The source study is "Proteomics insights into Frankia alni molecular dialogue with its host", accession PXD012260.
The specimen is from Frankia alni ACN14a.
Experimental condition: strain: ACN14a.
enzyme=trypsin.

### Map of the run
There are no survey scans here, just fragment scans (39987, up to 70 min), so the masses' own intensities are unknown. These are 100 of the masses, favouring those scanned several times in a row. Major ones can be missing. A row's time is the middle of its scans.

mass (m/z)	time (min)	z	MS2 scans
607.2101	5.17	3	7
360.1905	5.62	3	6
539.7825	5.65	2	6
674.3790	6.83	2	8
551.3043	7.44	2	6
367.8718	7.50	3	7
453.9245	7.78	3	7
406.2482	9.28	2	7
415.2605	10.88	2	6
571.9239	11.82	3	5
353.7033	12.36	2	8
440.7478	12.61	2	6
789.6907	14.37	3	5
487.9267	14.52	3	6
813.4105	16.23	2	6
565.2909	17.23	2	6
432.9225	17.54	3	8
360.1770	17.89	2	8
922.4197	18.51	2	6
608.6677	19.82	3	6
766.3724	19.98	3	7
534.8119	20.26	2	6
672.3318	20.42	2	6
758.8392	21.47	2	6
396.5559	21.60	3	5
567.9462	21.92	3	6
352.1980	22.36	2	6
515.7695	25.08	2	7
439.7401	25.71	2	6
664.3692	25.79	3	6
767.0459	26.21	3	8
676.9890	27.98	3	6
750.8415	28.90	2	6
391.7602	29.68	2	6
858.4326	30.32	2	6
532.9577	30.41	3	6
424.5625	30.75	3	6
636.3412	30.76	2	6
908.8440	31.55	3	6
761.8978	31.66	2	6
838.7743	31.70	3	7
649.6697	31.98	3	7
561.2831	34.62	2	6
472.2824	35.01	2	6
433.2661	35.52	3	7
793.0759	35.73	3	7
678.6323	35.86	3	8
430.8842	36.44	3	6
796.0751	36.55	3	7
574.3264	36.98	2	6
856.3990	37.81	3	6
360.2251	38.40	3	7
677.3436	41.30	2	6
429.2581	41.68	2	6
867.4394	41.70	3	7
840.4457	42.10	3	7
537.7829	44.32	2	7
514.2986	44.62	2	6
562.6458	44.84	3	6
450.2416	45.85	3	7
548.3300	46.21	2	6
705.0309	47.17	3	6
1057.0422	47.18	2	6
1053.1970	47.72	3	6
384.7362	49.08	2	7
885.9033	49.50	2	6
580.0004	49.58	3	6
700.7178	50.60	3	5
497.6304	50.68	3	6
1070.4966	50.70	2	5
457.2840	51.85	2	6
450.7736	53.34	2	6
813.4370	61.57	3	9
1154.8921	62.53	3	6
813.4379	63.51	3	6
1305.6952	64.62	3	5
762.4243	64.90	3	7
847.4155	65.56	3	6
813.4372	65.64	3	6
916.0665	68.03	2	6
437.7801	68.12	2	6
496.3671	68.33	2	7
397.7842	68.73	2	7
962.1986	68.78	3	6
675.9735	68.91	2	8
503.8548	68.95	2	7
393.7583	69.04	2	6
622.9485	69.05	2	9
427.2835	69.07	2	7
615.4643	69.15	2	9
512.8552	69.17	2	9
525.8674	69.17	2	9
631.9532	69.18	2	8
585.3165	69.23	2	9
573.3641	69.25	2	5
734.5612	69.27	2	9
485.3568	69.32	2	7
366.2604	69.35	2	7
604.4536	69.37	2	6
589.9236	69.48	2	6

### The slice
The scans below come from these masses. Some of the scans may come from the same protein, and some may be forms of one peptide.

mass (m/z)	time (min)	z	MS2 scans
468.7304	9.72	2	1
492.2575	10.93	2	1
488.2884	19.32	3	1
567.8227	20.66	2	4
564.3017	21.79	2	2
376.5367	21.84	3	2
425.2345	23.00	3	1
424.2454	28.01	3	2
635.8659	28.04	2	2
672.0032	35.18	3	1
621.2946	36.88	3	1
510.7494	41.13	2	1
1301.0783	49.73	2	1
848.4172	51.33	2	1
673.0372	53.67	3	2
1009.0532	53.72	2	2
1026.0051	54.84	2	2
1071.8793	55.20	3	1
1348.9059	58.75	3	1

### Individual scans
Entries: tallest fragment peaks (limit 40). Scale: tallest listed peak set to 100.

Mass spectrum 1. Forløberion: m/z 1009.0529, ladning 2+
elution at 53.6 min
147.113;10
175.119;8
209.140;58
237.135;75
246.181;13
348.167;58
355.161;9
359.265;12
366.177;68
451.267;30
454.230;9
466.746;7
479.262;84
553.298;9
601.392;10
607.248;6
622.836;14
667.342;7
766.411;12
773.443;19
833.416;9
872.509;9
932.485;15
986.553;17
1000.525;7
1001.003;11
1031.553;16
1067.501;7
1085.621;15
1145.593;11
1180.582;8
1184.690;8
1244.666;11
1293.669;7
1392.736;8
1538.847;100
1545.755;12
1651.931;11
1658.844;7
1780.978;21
Peak labels:
147.113	y_1
246.181	y_2
359.265	y_3
601.392	y_5
773.443	y_7
872.509	y_8
986.553	y_9
1085.621	y_10
1184.690	y_11
1538.847	y_14
1651.931	y_15
1780.978	y_16
237.135	b_2
366.177	b_3
479.262	b_4
833.416	b_7
932.485	b_8
1031.553	b_9
1145.593	b_10
1244.666	b_11
622.836	b_11^2
1545.755	b_14
1658.844	b_15
348.167	b_3-H2O
209.140	a_2
451.267	a_4
355.161	int. PEQ
454.230	int. PEQV
553.298	int. PEQVV
667.342	int. PEQVVN
First choice: HVEIPEQVVNVGDEILVK
Reliability: firm

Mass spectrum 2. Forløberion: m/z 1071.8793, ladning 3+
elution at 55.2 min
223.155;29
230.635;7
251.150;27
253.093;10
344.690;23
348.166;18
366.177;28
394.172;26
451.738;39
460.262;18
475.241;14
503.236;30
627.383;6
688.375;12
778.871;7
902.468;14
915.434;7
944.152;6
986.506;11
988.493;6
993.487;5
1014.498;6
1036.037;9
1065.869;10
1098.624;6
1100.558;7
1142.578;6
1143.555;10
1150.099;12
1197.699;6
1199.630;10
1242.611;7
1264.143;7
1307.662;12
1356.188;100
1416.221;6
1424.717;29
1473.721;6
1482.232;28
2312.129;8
Peak labels:
460.262	y_3
230.635	y_3^2
688.375	y_5
344.690	y_5^2
902.468	y_7
451.738	y_7^2
986.506	y_17^2
1036.037	y_18^2
1100.558	y_19^2
1150.099	y_20^2
1199.630	y_21^2
1264.143	y_22^2
1307.662	y_23^2
1356.188	y_24^2
1424.717	y_25^2
1482.232	y_26^2
988.493	y_26^3
251.150	b_2
366.177	b_3
503.236	b_4
915.434	b_8
1014.498	b_9
1242.611	b_11
778.871	b_14^2
2312.129	b_21
1473.721	y_26-NH3^2
348.166	b_3-H2O
223.155	a_2
475.241	a_4
1065.869	p-H2O^3
253.093	int. DH
First choice: HIDHPSEVVEVGQEVTVEVLDVDLDRER
Reliability: good

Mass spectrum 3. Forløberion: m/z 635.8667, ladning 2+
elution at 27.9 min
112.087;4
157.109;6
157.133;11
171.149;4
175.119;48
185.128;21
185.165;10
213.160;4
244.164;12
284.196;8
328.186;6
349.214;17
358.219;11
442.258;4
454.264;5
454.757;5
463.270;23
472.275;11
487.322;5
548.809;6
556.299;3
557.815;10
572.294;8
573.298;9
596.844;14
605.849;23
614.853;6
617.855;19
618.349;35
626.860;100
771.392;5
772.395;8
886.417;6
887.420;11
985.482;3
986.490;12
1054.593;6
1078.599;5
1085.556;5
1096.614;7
Peak labels:
175.119	y_1
487.322	y_3
358.219	y_5^2
472.275	y_7^2
213.160	b_2
328.186	b_3
556.299	b_5
1096.614	b_9
548.809	b_9^2
157.109	y_1-H2O
349.214	y_5-H2O^2
463.270	y_7-H2O^2
1078.599	b_9-H2O
185.165	a_2
626.860	p-H2O^2
112.087	Imm-R-NH3
First choice: VIDIDLDRRR
Reliability: firm
Probably mixed in: ALVVDAQPYHR/2 at m/z 634.84, with b_2 185.128, b_3 284.196, y_4 572.294, y_6 771.392, y_7 886.417, y_8 985.482

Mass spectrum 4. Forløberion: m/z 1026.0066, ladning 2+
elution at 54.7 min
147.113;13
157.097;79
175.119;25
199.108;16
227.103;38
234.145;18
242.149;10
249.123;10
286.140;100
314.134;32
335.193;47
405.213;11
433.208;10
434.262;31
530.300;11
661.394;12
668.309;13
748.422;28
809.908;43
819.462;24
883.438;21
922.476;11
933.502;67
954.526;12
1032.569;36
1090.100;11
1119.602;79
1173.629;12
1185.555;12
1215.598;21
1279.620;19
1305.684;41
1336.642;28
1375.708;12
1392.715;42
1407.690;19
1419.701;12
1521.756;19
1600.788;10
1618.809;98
Peak labels:
147.113	y_1
234.145	y_2
335.193	y_3
434.262	y_4
661.394	y_6
748.422	y_7
819.462	y_8
933.502	y_9
1032.569	y_10
1119.602	y_11
1305.684	y_12
1392.715	y_13
1521.756	y_14
1618.809	y_15
809.908	y_15^2
883.438	y_16^2
157.097	b_2
286.140	b_3
433.208	b_4
1600.788	y_15-H2O
405.213	a_4
199.108	int. PE-CO
227.103	int. PE
314.134	int. PES
First choice: GVEFPESWSVNASNIVTSK
Reliability: firm

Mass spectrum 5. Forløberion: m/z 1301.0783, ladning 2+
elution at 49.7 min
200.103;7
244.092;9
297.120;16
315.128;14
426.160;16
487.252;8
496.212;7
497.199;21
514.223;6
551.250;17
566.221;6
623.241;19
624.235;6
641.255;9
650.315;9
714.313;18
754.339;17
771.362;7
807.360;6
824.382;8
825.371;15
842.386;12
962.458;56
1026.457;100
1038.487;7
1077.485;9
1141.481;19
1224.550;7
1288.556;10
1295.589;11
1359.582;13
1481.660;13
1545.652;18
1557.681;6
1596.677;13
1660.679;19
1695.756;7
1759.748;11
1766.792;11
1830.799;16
Peak labels:
551.250	y_5
714.313	y_6
1026.457	y_9
1141.481	y_10
1288.556	y_11
1359.582	y_12
1545.652	y_14
1660.679	y_15
1830.799	y_17
200.103	b_2
514.223	b_5
771.362	b_8
487.252	y_5-CH4SO
650.315	y_6-CH4SO
962.458	y_9-CH4SO
1077.485	y_10-CH4SO
1481.660	y_14-CH4SO
1596.677	y_15-CH4SO
1695.756	y_16-CH4SO
1766.792	y_17-CH4SO
297.120	b_3-NH3
426.160	b_4-NH3
496.212	b_5-H2O
497.199	b_5-NH3
641.255	b_7-NH3
754.339	b_8-NH3
824.382	b_9-H2O
825.371	b_9-NH3
1038.487	b_11-H2O
1224.550	b_13-H2O
1295.589	b_14-H2O
1557.681	b_16-H2O
244.092	int. NE
315.128	int. ANE
First choice: QANEASGLAVDGEAFDPSQYGM(ox)EAK
Reliability: firm

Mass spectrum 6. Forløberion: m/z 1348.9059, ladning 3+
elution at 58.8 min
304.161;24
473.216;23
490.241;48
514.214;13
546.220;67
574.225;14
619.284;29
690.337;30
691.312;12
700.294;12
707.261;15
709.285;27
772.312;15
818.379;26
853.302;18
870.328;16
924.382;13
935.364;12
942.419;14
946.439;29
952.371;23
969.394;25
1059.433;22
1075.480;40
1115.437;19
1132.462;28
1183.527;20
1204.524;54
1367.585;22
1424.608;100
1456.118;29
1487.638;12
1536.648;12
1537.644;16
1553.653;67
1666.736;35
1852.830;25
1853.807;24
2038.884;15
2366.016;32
Peak labels:
304.161	y_2
490.241	y_3
619.284	y_4
818.379	y_6
946.439	y_7
1075.480	y_8
1204.524	y_9
1367.585	y_10
1424.608	y_11
1553.653	y_12
1666.736	y_13
1852.830	y_14
2038.884	y_16
2366.016	y_19
1456.118	y_24^2
1537.644	y_25^2
707.261	b_6
870.328	b_7
969.394	b_8
1132.462	b_9
473.216	y_3-NH3
853.302	b_7-NH3
952.371	b_8-NH3
1115.437	b_9-NH3
514.214	int. PETGE
546.220	int. PEGFD
700.294	int. PETGEW
First choice: YDEQGNYVYPEGFDPETGEWLEGYEEQQAEWER selected as M+2
Reliability: firm

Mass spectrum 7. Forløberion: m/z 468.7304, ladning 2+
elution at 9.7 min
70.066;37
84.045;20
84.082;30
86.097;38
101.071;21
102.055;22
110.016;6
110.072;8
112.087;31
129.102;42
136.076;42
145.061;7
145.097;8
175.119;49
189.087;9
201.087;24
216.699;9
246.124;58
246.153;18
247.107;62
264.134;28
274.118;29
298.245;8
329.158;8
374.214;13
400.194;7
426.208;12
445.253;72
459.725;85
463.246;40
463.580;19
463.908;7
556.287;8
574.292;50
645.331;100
Peak labels:
175.119	y_1
246.153	y_2
374.214	y_3
445.253	y_4
574.292	y_5
645.331	y_6
556.287	y_5-H2O
274.118	b_2-H2O
101.071	a_1
264.134	a_2
459.725	p-H2O^2
201.087	int. AE
84.045	Imm-E-H2O
102.055	Imm-E
112.087	Imm-R-NH3
136.076	Imm-Y
First choice: QYAEAQAR
Reliability: firm

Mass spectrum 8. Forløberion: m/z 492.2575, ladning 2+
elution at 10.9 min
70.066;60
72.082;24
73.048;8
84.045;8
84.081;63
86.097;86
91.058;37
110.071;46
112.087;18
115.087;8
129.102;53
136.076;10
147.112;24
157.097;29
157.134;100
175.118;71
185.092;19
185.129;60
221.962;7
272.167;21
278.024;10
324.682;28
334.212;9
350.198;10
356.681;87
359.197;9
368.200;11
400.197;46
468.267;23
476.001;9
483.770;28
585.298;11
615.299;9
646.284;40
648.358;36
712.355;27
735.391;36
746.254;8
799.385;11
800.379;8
Peak labels:
175.118	y_1
468.267	y_4
615.299	y_5
712.355	y_6
356.681	y_6^2
799.385	y_7
400.197	y_7^2
185.129	b_2
648.358	y_6-CH4SO
324.682	y_6-CH4SO^2
735.391	y_7-CH4SO
368.200	y_7-CH4SO^2
157.134	a_2
157.097	int. SP-CO
185.092	int. SP
70.066	Imm-P
72.082	Imm-V
86.097	Imm-L/I
110.071	Imm-H
112.087	Imm-R-NH3
First choice: AISPM(ox)GHVR
Reliability: firm

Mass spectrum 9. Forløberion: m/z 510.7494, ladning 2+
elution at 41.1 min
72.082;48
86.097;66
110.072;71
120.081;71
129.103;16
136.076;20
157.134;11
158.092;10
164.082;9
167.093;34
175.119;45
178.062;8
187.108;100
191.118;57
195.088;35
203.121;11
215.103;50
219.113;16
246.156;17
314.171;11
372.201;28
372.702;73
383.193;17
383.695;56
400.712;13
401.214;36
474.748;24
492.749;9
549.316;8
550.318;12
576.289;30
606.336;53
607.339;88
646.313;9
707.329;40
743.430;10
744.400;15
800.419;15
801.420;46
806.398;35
Peak labels:
175.119	y_1
576.289	y_4
707.329	y_5
806.398	y_6
215.103	b_2
314.171	b_3
158.092	y_1-NH3
187.108	a_2
72.082	Imm-V
First choice: DVVMTNWR
Reliability: firm

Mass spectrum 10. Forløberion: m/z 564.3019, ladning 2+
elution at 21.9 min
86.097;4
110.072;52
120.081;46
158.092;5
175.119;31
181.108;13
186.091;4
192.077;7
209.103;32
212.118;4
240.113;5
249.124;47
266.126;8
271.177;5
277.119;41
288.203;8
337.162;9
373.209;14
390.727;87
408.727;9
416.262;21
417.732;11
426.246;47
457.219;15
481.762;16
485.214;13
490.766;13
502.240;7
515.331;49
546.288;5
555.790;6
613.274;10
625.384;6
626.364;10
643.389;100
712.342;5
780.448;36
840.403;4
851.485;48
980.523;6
Peak labels:
175.119	y_1
288.203	y_2
416.262	y_3
515.331	y_4
643.389	y_5
780.448	y_6
390.727	y_6^2
851.485	y_7
426.246	y_7^2
980.523	y_8
490.766	y_8^2
277.119	b_2
485.214	b_4
613.274	b_5
712.342	b_6
840.403	b_7
158.092	y_1-NH3
271.177	y_2-NH3
626.364	y_5-NH3
417.732	y_7-NH3^2
481.762	y_8-H2O^2
249.124	a_2
457.219	a_4
555.790	p-NH3^2
181.108	int. AH-CO
209.103	int. AH
266.126	int. HQ
337.162	int. AHQ
86.097	Imm-L/I
110.072	Imm-H
120.081	Imm-F
First choice: FEAHQVQIR
Reliability: firm

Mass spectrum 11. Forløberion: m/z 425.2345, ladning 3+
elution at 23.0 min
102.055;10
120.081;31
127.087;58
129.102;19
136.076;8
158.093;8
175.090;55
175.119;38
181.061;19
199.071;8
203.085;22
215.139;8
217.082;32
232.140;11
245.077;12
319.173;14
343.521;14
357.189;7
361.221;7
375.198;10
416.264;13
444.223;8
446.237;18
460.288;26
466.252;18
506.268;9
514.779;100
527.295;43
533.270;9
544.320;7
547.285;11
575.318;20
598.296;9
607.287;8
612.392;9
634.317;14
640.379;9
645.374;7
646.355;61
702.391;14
Peak labels:
175.119	y_1
375.198	y_3
446.237	y_4
547.285	y_5
634.317	y_6
357.189	b_3
527.295	b_5
640.379	b_6
158.093	y_1-NH3
514.779	y_10-H2O^2
102.055	Imm-E
First choice: RAELGISTAAER
Reliability: firm

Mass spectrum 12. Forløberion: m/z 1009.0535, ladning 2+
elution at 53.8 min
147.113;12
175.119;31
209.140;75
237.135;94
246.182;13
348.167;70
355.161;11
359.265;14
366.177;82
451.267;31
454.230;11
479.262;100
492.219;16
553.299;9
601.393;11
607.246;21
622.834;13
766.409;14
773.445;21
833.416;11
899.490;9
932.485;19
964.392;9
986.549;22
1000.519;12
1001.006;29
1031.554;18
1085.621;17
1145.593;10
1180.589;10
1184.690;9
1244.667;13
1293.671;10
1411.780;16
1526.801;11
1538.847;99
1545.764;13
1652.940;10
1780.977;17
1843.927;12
The same precursor as scan 1 and at about the same time. Recurring here: scan 1's y_3, y_5, y_7, y_9, y_10, y_11, y_14 and y_16.
Peak labels:
147.113	y_1
246.182	y_2
359.265	y_3
601.393	y_5
773.445	y_7
986.549	y_9
1085.621	y_10
1184.690	y_11
1538.847	y_14
1780.977	y_16
237.135	b_2
366.177	b_3
479.262	b_4
833.416	b_7
932.485	b_8
1031.554	b_9
1145.593	b_10
1244.667	b_11
622.834	b_11^2
1545.764	b_14
348.167	b_3-H2O
209.140	a_2
451.267	a_4
355.161	int. PEQ
454.230	int. PEQV
553.299	int. PEQVV
First choice: HVEIPEQVVNVGDEILVK
Reliability: firm

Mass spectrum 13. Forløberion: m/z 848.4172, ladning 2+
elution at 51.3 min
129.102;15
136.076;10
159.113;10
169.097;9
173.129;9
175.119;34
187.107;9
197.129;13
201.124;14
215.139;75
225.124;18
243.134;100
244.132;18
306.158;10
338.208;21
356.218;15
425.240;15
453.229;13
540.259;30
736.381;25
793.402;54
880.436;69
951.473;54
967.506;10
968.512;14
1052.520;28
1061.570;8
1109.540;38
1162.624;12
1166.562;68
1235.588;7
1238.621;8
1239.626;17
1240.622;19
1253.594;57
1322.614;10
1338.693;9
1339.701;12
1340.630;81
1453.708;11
Peak labels:
175.119	y_1
306.158	y_2
453.229	y_3
540.259	y_4
736.381	y_6
793.402	y_7
880.436	y_8
951.473	y_9
1052.520	y_10
1109.540	y_11
1166.562	y_12
1253.594	y_13
1340.630	y_14
1453.708	y_15
243.134	b_2
356.218	b_3
1235.588	y_13-H2O
1322.614	y_14-H2O
225.124	b_2-H2O
338.208	b_3-H2O
425.240	b_4-H2O
215.139	a_2
159.113	int. VS-CO
169.097	int. VS-H2O
173.129	int. LS-CO
187.107	int. VS
197.129	int. PV
201.124	int. LS
First choice: ELLSSGGTASGPVSFMR
Reliability: good

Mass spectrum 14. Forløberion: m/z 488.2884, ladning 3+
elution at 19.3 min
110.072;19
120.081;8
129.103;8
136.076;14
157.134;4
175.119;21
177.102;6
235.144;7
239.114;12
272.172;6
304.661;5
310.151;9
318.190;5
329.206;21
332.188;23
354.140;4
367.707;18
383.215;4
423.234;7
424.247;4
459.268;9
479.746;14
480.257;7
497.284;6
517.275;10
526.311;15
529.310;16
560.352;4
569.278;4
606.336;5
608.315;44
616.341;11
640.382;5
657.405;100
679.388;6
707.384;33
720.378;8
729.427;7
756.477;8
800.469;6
Peak labels:
560.352	y_5
657.405	y_6
329.206	y_6^2
756.477	y_7
239.114	b_2
310.151	b_3
423.234	b_4
480.257	b_5
608.315	b_6
304.661	b_6^2
707.384	b_7
129.103	y_1-H2O
640.382	y_6-NH3
679.388	a_7
110.072	Imm-H
First choice: THAIGQVVPGRVTK
Reliability: firm
Probably mixed in: RLNAAHALVGSPTR/3 at m/z 488.28, with y_1 175.119, y_5 517.275, b_5 526.311, y_6 616.341, y_7 729.427

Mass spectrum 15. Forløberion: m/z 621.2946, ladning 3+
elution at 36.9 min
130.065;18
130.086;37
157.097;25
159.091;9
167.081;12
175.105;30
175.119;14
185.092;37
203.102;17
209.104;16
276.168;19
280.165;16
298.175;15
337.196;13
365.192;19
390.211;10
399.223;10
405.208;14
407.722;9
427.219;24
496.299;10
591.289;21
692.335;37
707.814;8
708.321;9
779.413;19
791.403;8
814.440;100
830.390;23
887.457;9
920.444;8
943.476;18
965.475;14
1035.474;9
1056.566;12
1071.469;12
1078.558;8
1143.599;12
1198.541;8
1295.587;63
Peak labels:
175.119	y_1
276.168	y_2
405.208	y_3
591.289	y_4
692.335	y_5
791.403	y_6
920.444	y_7
1035.474	y_8
1198.541	y_9
1295.587	y_10
830.390	y_14^2
203.102	b_2
1071.469	b_10
708.321	y_11-NH3^2
185.092	b_2-H2O
175.105	a_2
157.097	int. GV
365.192	int. AGVH
159.091	Imm-W
First choice: TTAGVHPYDEVTWETR
Reliability: firm
Probably mixed in: PSLEPAEITAGR/2 at m/z 620.83, with b_3 298.175, b_4 427.219, y_8 814.440, y_9 943.476, y_10 1056.566, y_11 1143.599

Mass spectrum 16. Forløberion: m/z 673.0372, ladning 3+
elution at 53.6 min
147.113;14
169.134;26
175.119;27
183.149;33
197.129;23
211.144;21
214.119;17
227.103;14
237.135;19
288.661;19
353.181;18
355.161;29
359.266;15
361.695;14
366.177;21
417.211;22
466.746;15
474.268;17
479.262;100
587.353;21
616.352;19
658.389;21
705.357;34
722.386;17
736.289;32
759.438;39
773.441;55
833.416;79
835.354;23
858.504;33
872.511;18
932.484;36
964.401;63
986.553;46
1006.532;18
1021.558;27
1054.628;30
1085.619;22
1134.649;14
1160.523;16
Same neutral mass as scan 1, in a different charge state and at about the same time. Shared peaks include that scan's b_7, b_8, y_1, y_3, y_7, y_8, y_9 and y_10.
Peak labels:
147.113	y_1
359.266	y_3
773.441	y_7
872.511	y_8
986.553	y_9
1085.619	y_10
237.135	b_2
366.177	b_3
479.262	b_4
288.661	b_5^2
705.357	b_6
353.181	b_6^2
833.416	b_7
417.211	b_7^2
932.484	b_8
466.746	b_8^2
183.149	int. IP-CO
211.144	int. IP
214.119	int. VN
227.103	int. PE
355.161	int. PEQ
First choice: HVEIPEQVVNVGDEILVK
Reliability: firm

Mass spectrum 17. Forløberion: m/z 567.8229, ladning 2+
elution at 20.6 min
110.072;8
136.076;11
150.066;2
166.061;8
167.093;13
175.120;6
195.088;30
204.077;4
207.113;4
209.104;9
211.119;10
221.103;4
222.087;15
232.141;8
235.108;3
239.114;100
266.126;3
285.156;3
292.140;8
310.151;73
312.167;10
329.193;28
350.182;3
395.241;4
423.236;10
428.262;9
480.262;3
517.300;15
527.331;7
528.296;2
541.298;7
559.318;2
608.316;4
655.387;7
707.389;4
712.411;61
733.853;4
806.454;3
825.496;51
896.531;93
Relative to scan 14, this peptide measures about 328.21 Da lighter. Recurring here: that scan's b_2, b_3, b_4, b_5, b_6 and b_7. Moved by the same mass: that scan's y_5 to 232.141 (y_2 here), y_6 to 329.193 (y_3 here), y_7 to 428.262 (y_4 here).
Peak labels:
175.120	y_1
232.141	y_2
329.193	y_3
428.262	y_4
527.331	y_5
655.387	y_6
712.411	y_7
825.496	y_8
896.531	y_9
517.300	y_10^2
239.114	b_2
310.151	b_3
423.236	b_4
480.262	b_5
608.316	b_6
707.389	b_7
806.454	b_8
312.167	y_3-NH3
221.103	b_2-H2O
292.140	b_3-H2O
211.119	a_2
395.241	a_4
209.104	int. HA
285.156	int. GQV
110.072	Imm-H
First choice: THAIGQVVPGR
Reliability: firm

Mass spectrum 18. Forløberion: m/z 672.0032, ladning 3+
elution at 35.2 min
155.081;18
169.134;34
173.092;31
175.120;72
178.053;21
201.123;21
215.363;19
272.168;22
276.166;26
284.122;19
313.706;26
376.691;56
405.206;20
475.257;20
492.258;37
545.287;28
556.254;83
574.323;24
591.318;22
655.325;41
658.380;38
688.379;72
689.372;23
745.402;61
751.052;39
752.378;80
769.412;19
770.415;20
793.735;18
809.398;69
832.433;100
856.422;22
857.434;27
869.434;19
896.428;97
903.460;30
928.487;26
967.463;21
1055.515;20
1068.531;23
Peak labels:
175.120	y_1
556.254	y_4
655.325	y_5
752.378	y_6
376.691	y_6^2
809.398	y_7
405.206	y_7^2
896.428	y_8
967.463	y_9
1068.531	y_10
856.422	y_17^2
545.287	b_5
658.380	b_6
745.402	b_7
832.433	b_8
492.258	y_4-CH4SO
688.379	y_6-CH4SO
928.487	b_10-H2O
155.081	int. GP
173.092	int. TA
201.123	int. LS
First choice: SSKELLSSGGTASGPVSFM(ox)R
Reliability: firm

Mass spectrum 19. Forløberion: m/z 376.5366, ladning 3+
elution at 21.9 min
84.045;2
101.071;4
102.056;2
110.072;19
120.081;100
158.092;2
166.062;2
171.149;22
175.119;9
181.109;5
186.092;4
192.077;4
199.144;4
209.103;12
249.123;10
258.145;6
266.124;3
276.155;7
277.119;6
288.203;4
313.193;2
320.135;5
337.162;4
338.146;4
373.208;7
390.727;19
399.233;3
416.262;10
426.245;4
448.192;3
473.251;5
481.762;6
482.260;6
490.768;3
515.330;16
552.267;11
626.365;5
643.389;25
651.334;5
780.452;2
Same neutral mass as scan 10, in a different charge state and at about the same time. Shared peaks include scan 10's y_2, y_3, y_4, y_5, y_6, y_6^2, y_7^2 and y_8^2.
Peak labels:
175.119	y_1
288.203	y_2
416.262	y_3
515.330	y_4
643.389	y_5
780.452	y_6
390.727	y_6^2
426.245	y_7^2
490.768	y_8^2
277.119	b_2
158.092	y_1-NH3
399.233	y_3-NH3
626.365	y_5-NH3
481.762	y_8-H2O^2
249.123	a_2
181.109	int. AH-CO
209.103	int. AH
266.124	int. HQ
320.135	int. EAH-H2O
337.162	int. AHQ
338.146	int. EAH
84.045	Imm-E-H2O
101.071	Imm-Q
102.056	Imm-E
110.072	Imm-H
120.081	Imm-F
482.260	y_8-H2O^2 isotope
First choice: FEAHQVQIR
Reliability: firm

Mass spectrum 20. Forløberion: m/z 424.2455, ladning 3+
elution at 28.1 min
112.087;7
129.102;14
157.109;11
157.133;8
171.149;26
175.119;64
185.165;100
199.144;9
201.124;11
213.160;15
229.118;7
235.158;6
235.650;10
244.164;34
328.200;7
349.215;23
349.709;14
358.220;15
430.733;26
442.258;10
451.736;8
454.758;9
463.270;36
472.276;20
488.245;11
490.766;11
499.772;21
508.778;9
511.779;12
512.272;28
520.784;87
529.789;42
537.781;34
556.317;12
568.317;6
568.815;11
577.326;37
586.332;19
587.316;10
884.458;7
Same neutral mass as scan 3, in a different charge state and at about the same time. Recurring here: scan 3's b_2, y_1, y_5^2 and y_7^2.
Peak labels:
175.119	y_1
244.164	y_3^2
358.220	y_5^2
472.276	y_7^2
529.789	y_8^2
586.332	y_9^2
213.160	b_2
157.109	y_1-H2O
235.650	y_3-NH3^2
349.215	y_5-H2O^2
349.709	y_5-NH3^2
463.270	y_7-H2O^2
520.784	y_8-H2O^2
577.326	y_9-H2O^2
185.165	a_2
201.124	int. ID-CO
229.118	int. ID
112.087	Imm-R-NH3
First choice: VIDIDLDRRR
Reliability: firm

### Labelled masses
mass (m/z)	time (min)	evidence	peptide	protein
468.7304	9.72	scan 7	QYAEAQAR	rpsA
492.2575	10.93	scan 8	AISPM(ox)GHVR	nrdJ
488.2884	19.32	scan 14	THAIGQVVPGRVTK	rpsA
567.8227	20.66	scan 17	THAIGQVVPGR	rpsA
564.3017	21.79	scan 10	FEAHQVQIR	rpsA
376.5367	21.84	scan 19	FEAHQVQIR	rpsA
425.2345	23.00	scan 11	RAELGISTAAER	nrdJ
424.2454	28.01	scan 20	VIDIDLDRRR	rpsA
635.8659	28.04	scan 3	VIDIDLDRRR	rpsA
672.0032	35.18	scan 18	SSKELLSSGGTASGPVSFM(ox)R	nrdJ
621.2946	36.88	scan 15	TTAGVHPYDEVTWETR	nrdJ
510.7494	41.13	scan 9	DVVMTNWR	nrdJ
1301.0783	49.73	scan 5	QANEASGLAVDGEAFDPSQYGM(ox)EAK	rpsA
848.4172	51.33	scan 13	ELLSSGGTASGPVSFMR	nrdJ
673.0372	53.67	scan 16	HVEIPEQVVNVGDEILVK	rpsA
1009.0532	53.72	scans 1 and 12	HVEIPEQVVNVGDEILVK	rpsA
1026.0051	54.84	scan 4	GVEFPESWSVNASNIVTSK	nrdJ
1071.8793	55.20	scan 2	HIDHPSEVVEVGQEVTVEVLDVDLDRER	rpsA
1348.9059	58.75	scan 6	YDEQGNYVYPEGFDPETGEWLEGYEEQQAEWER selected as M+2	rpsA

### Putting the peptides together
- Scans 1, 2, 3, 5, 6, 7, 10, 12, 14, 16, 17, 19 and 20: 9 peptides of Small ribosomal subunit protein bS1 (rpsA, Q0RPU6). These scans cover residues 282-309, 328-341, 368-395 and 402-476 of its 518 residues.
- Scans 4, 8, 9, 11, 13, 15 and 18: 7 peptides of Vitamin B12-dependent ribonucleotide reductase (nrdJ, Q0RDY5). These scans cover residues 26-49, 59-77, 194-213, 635-643 and 863-874 of its 1012 residues.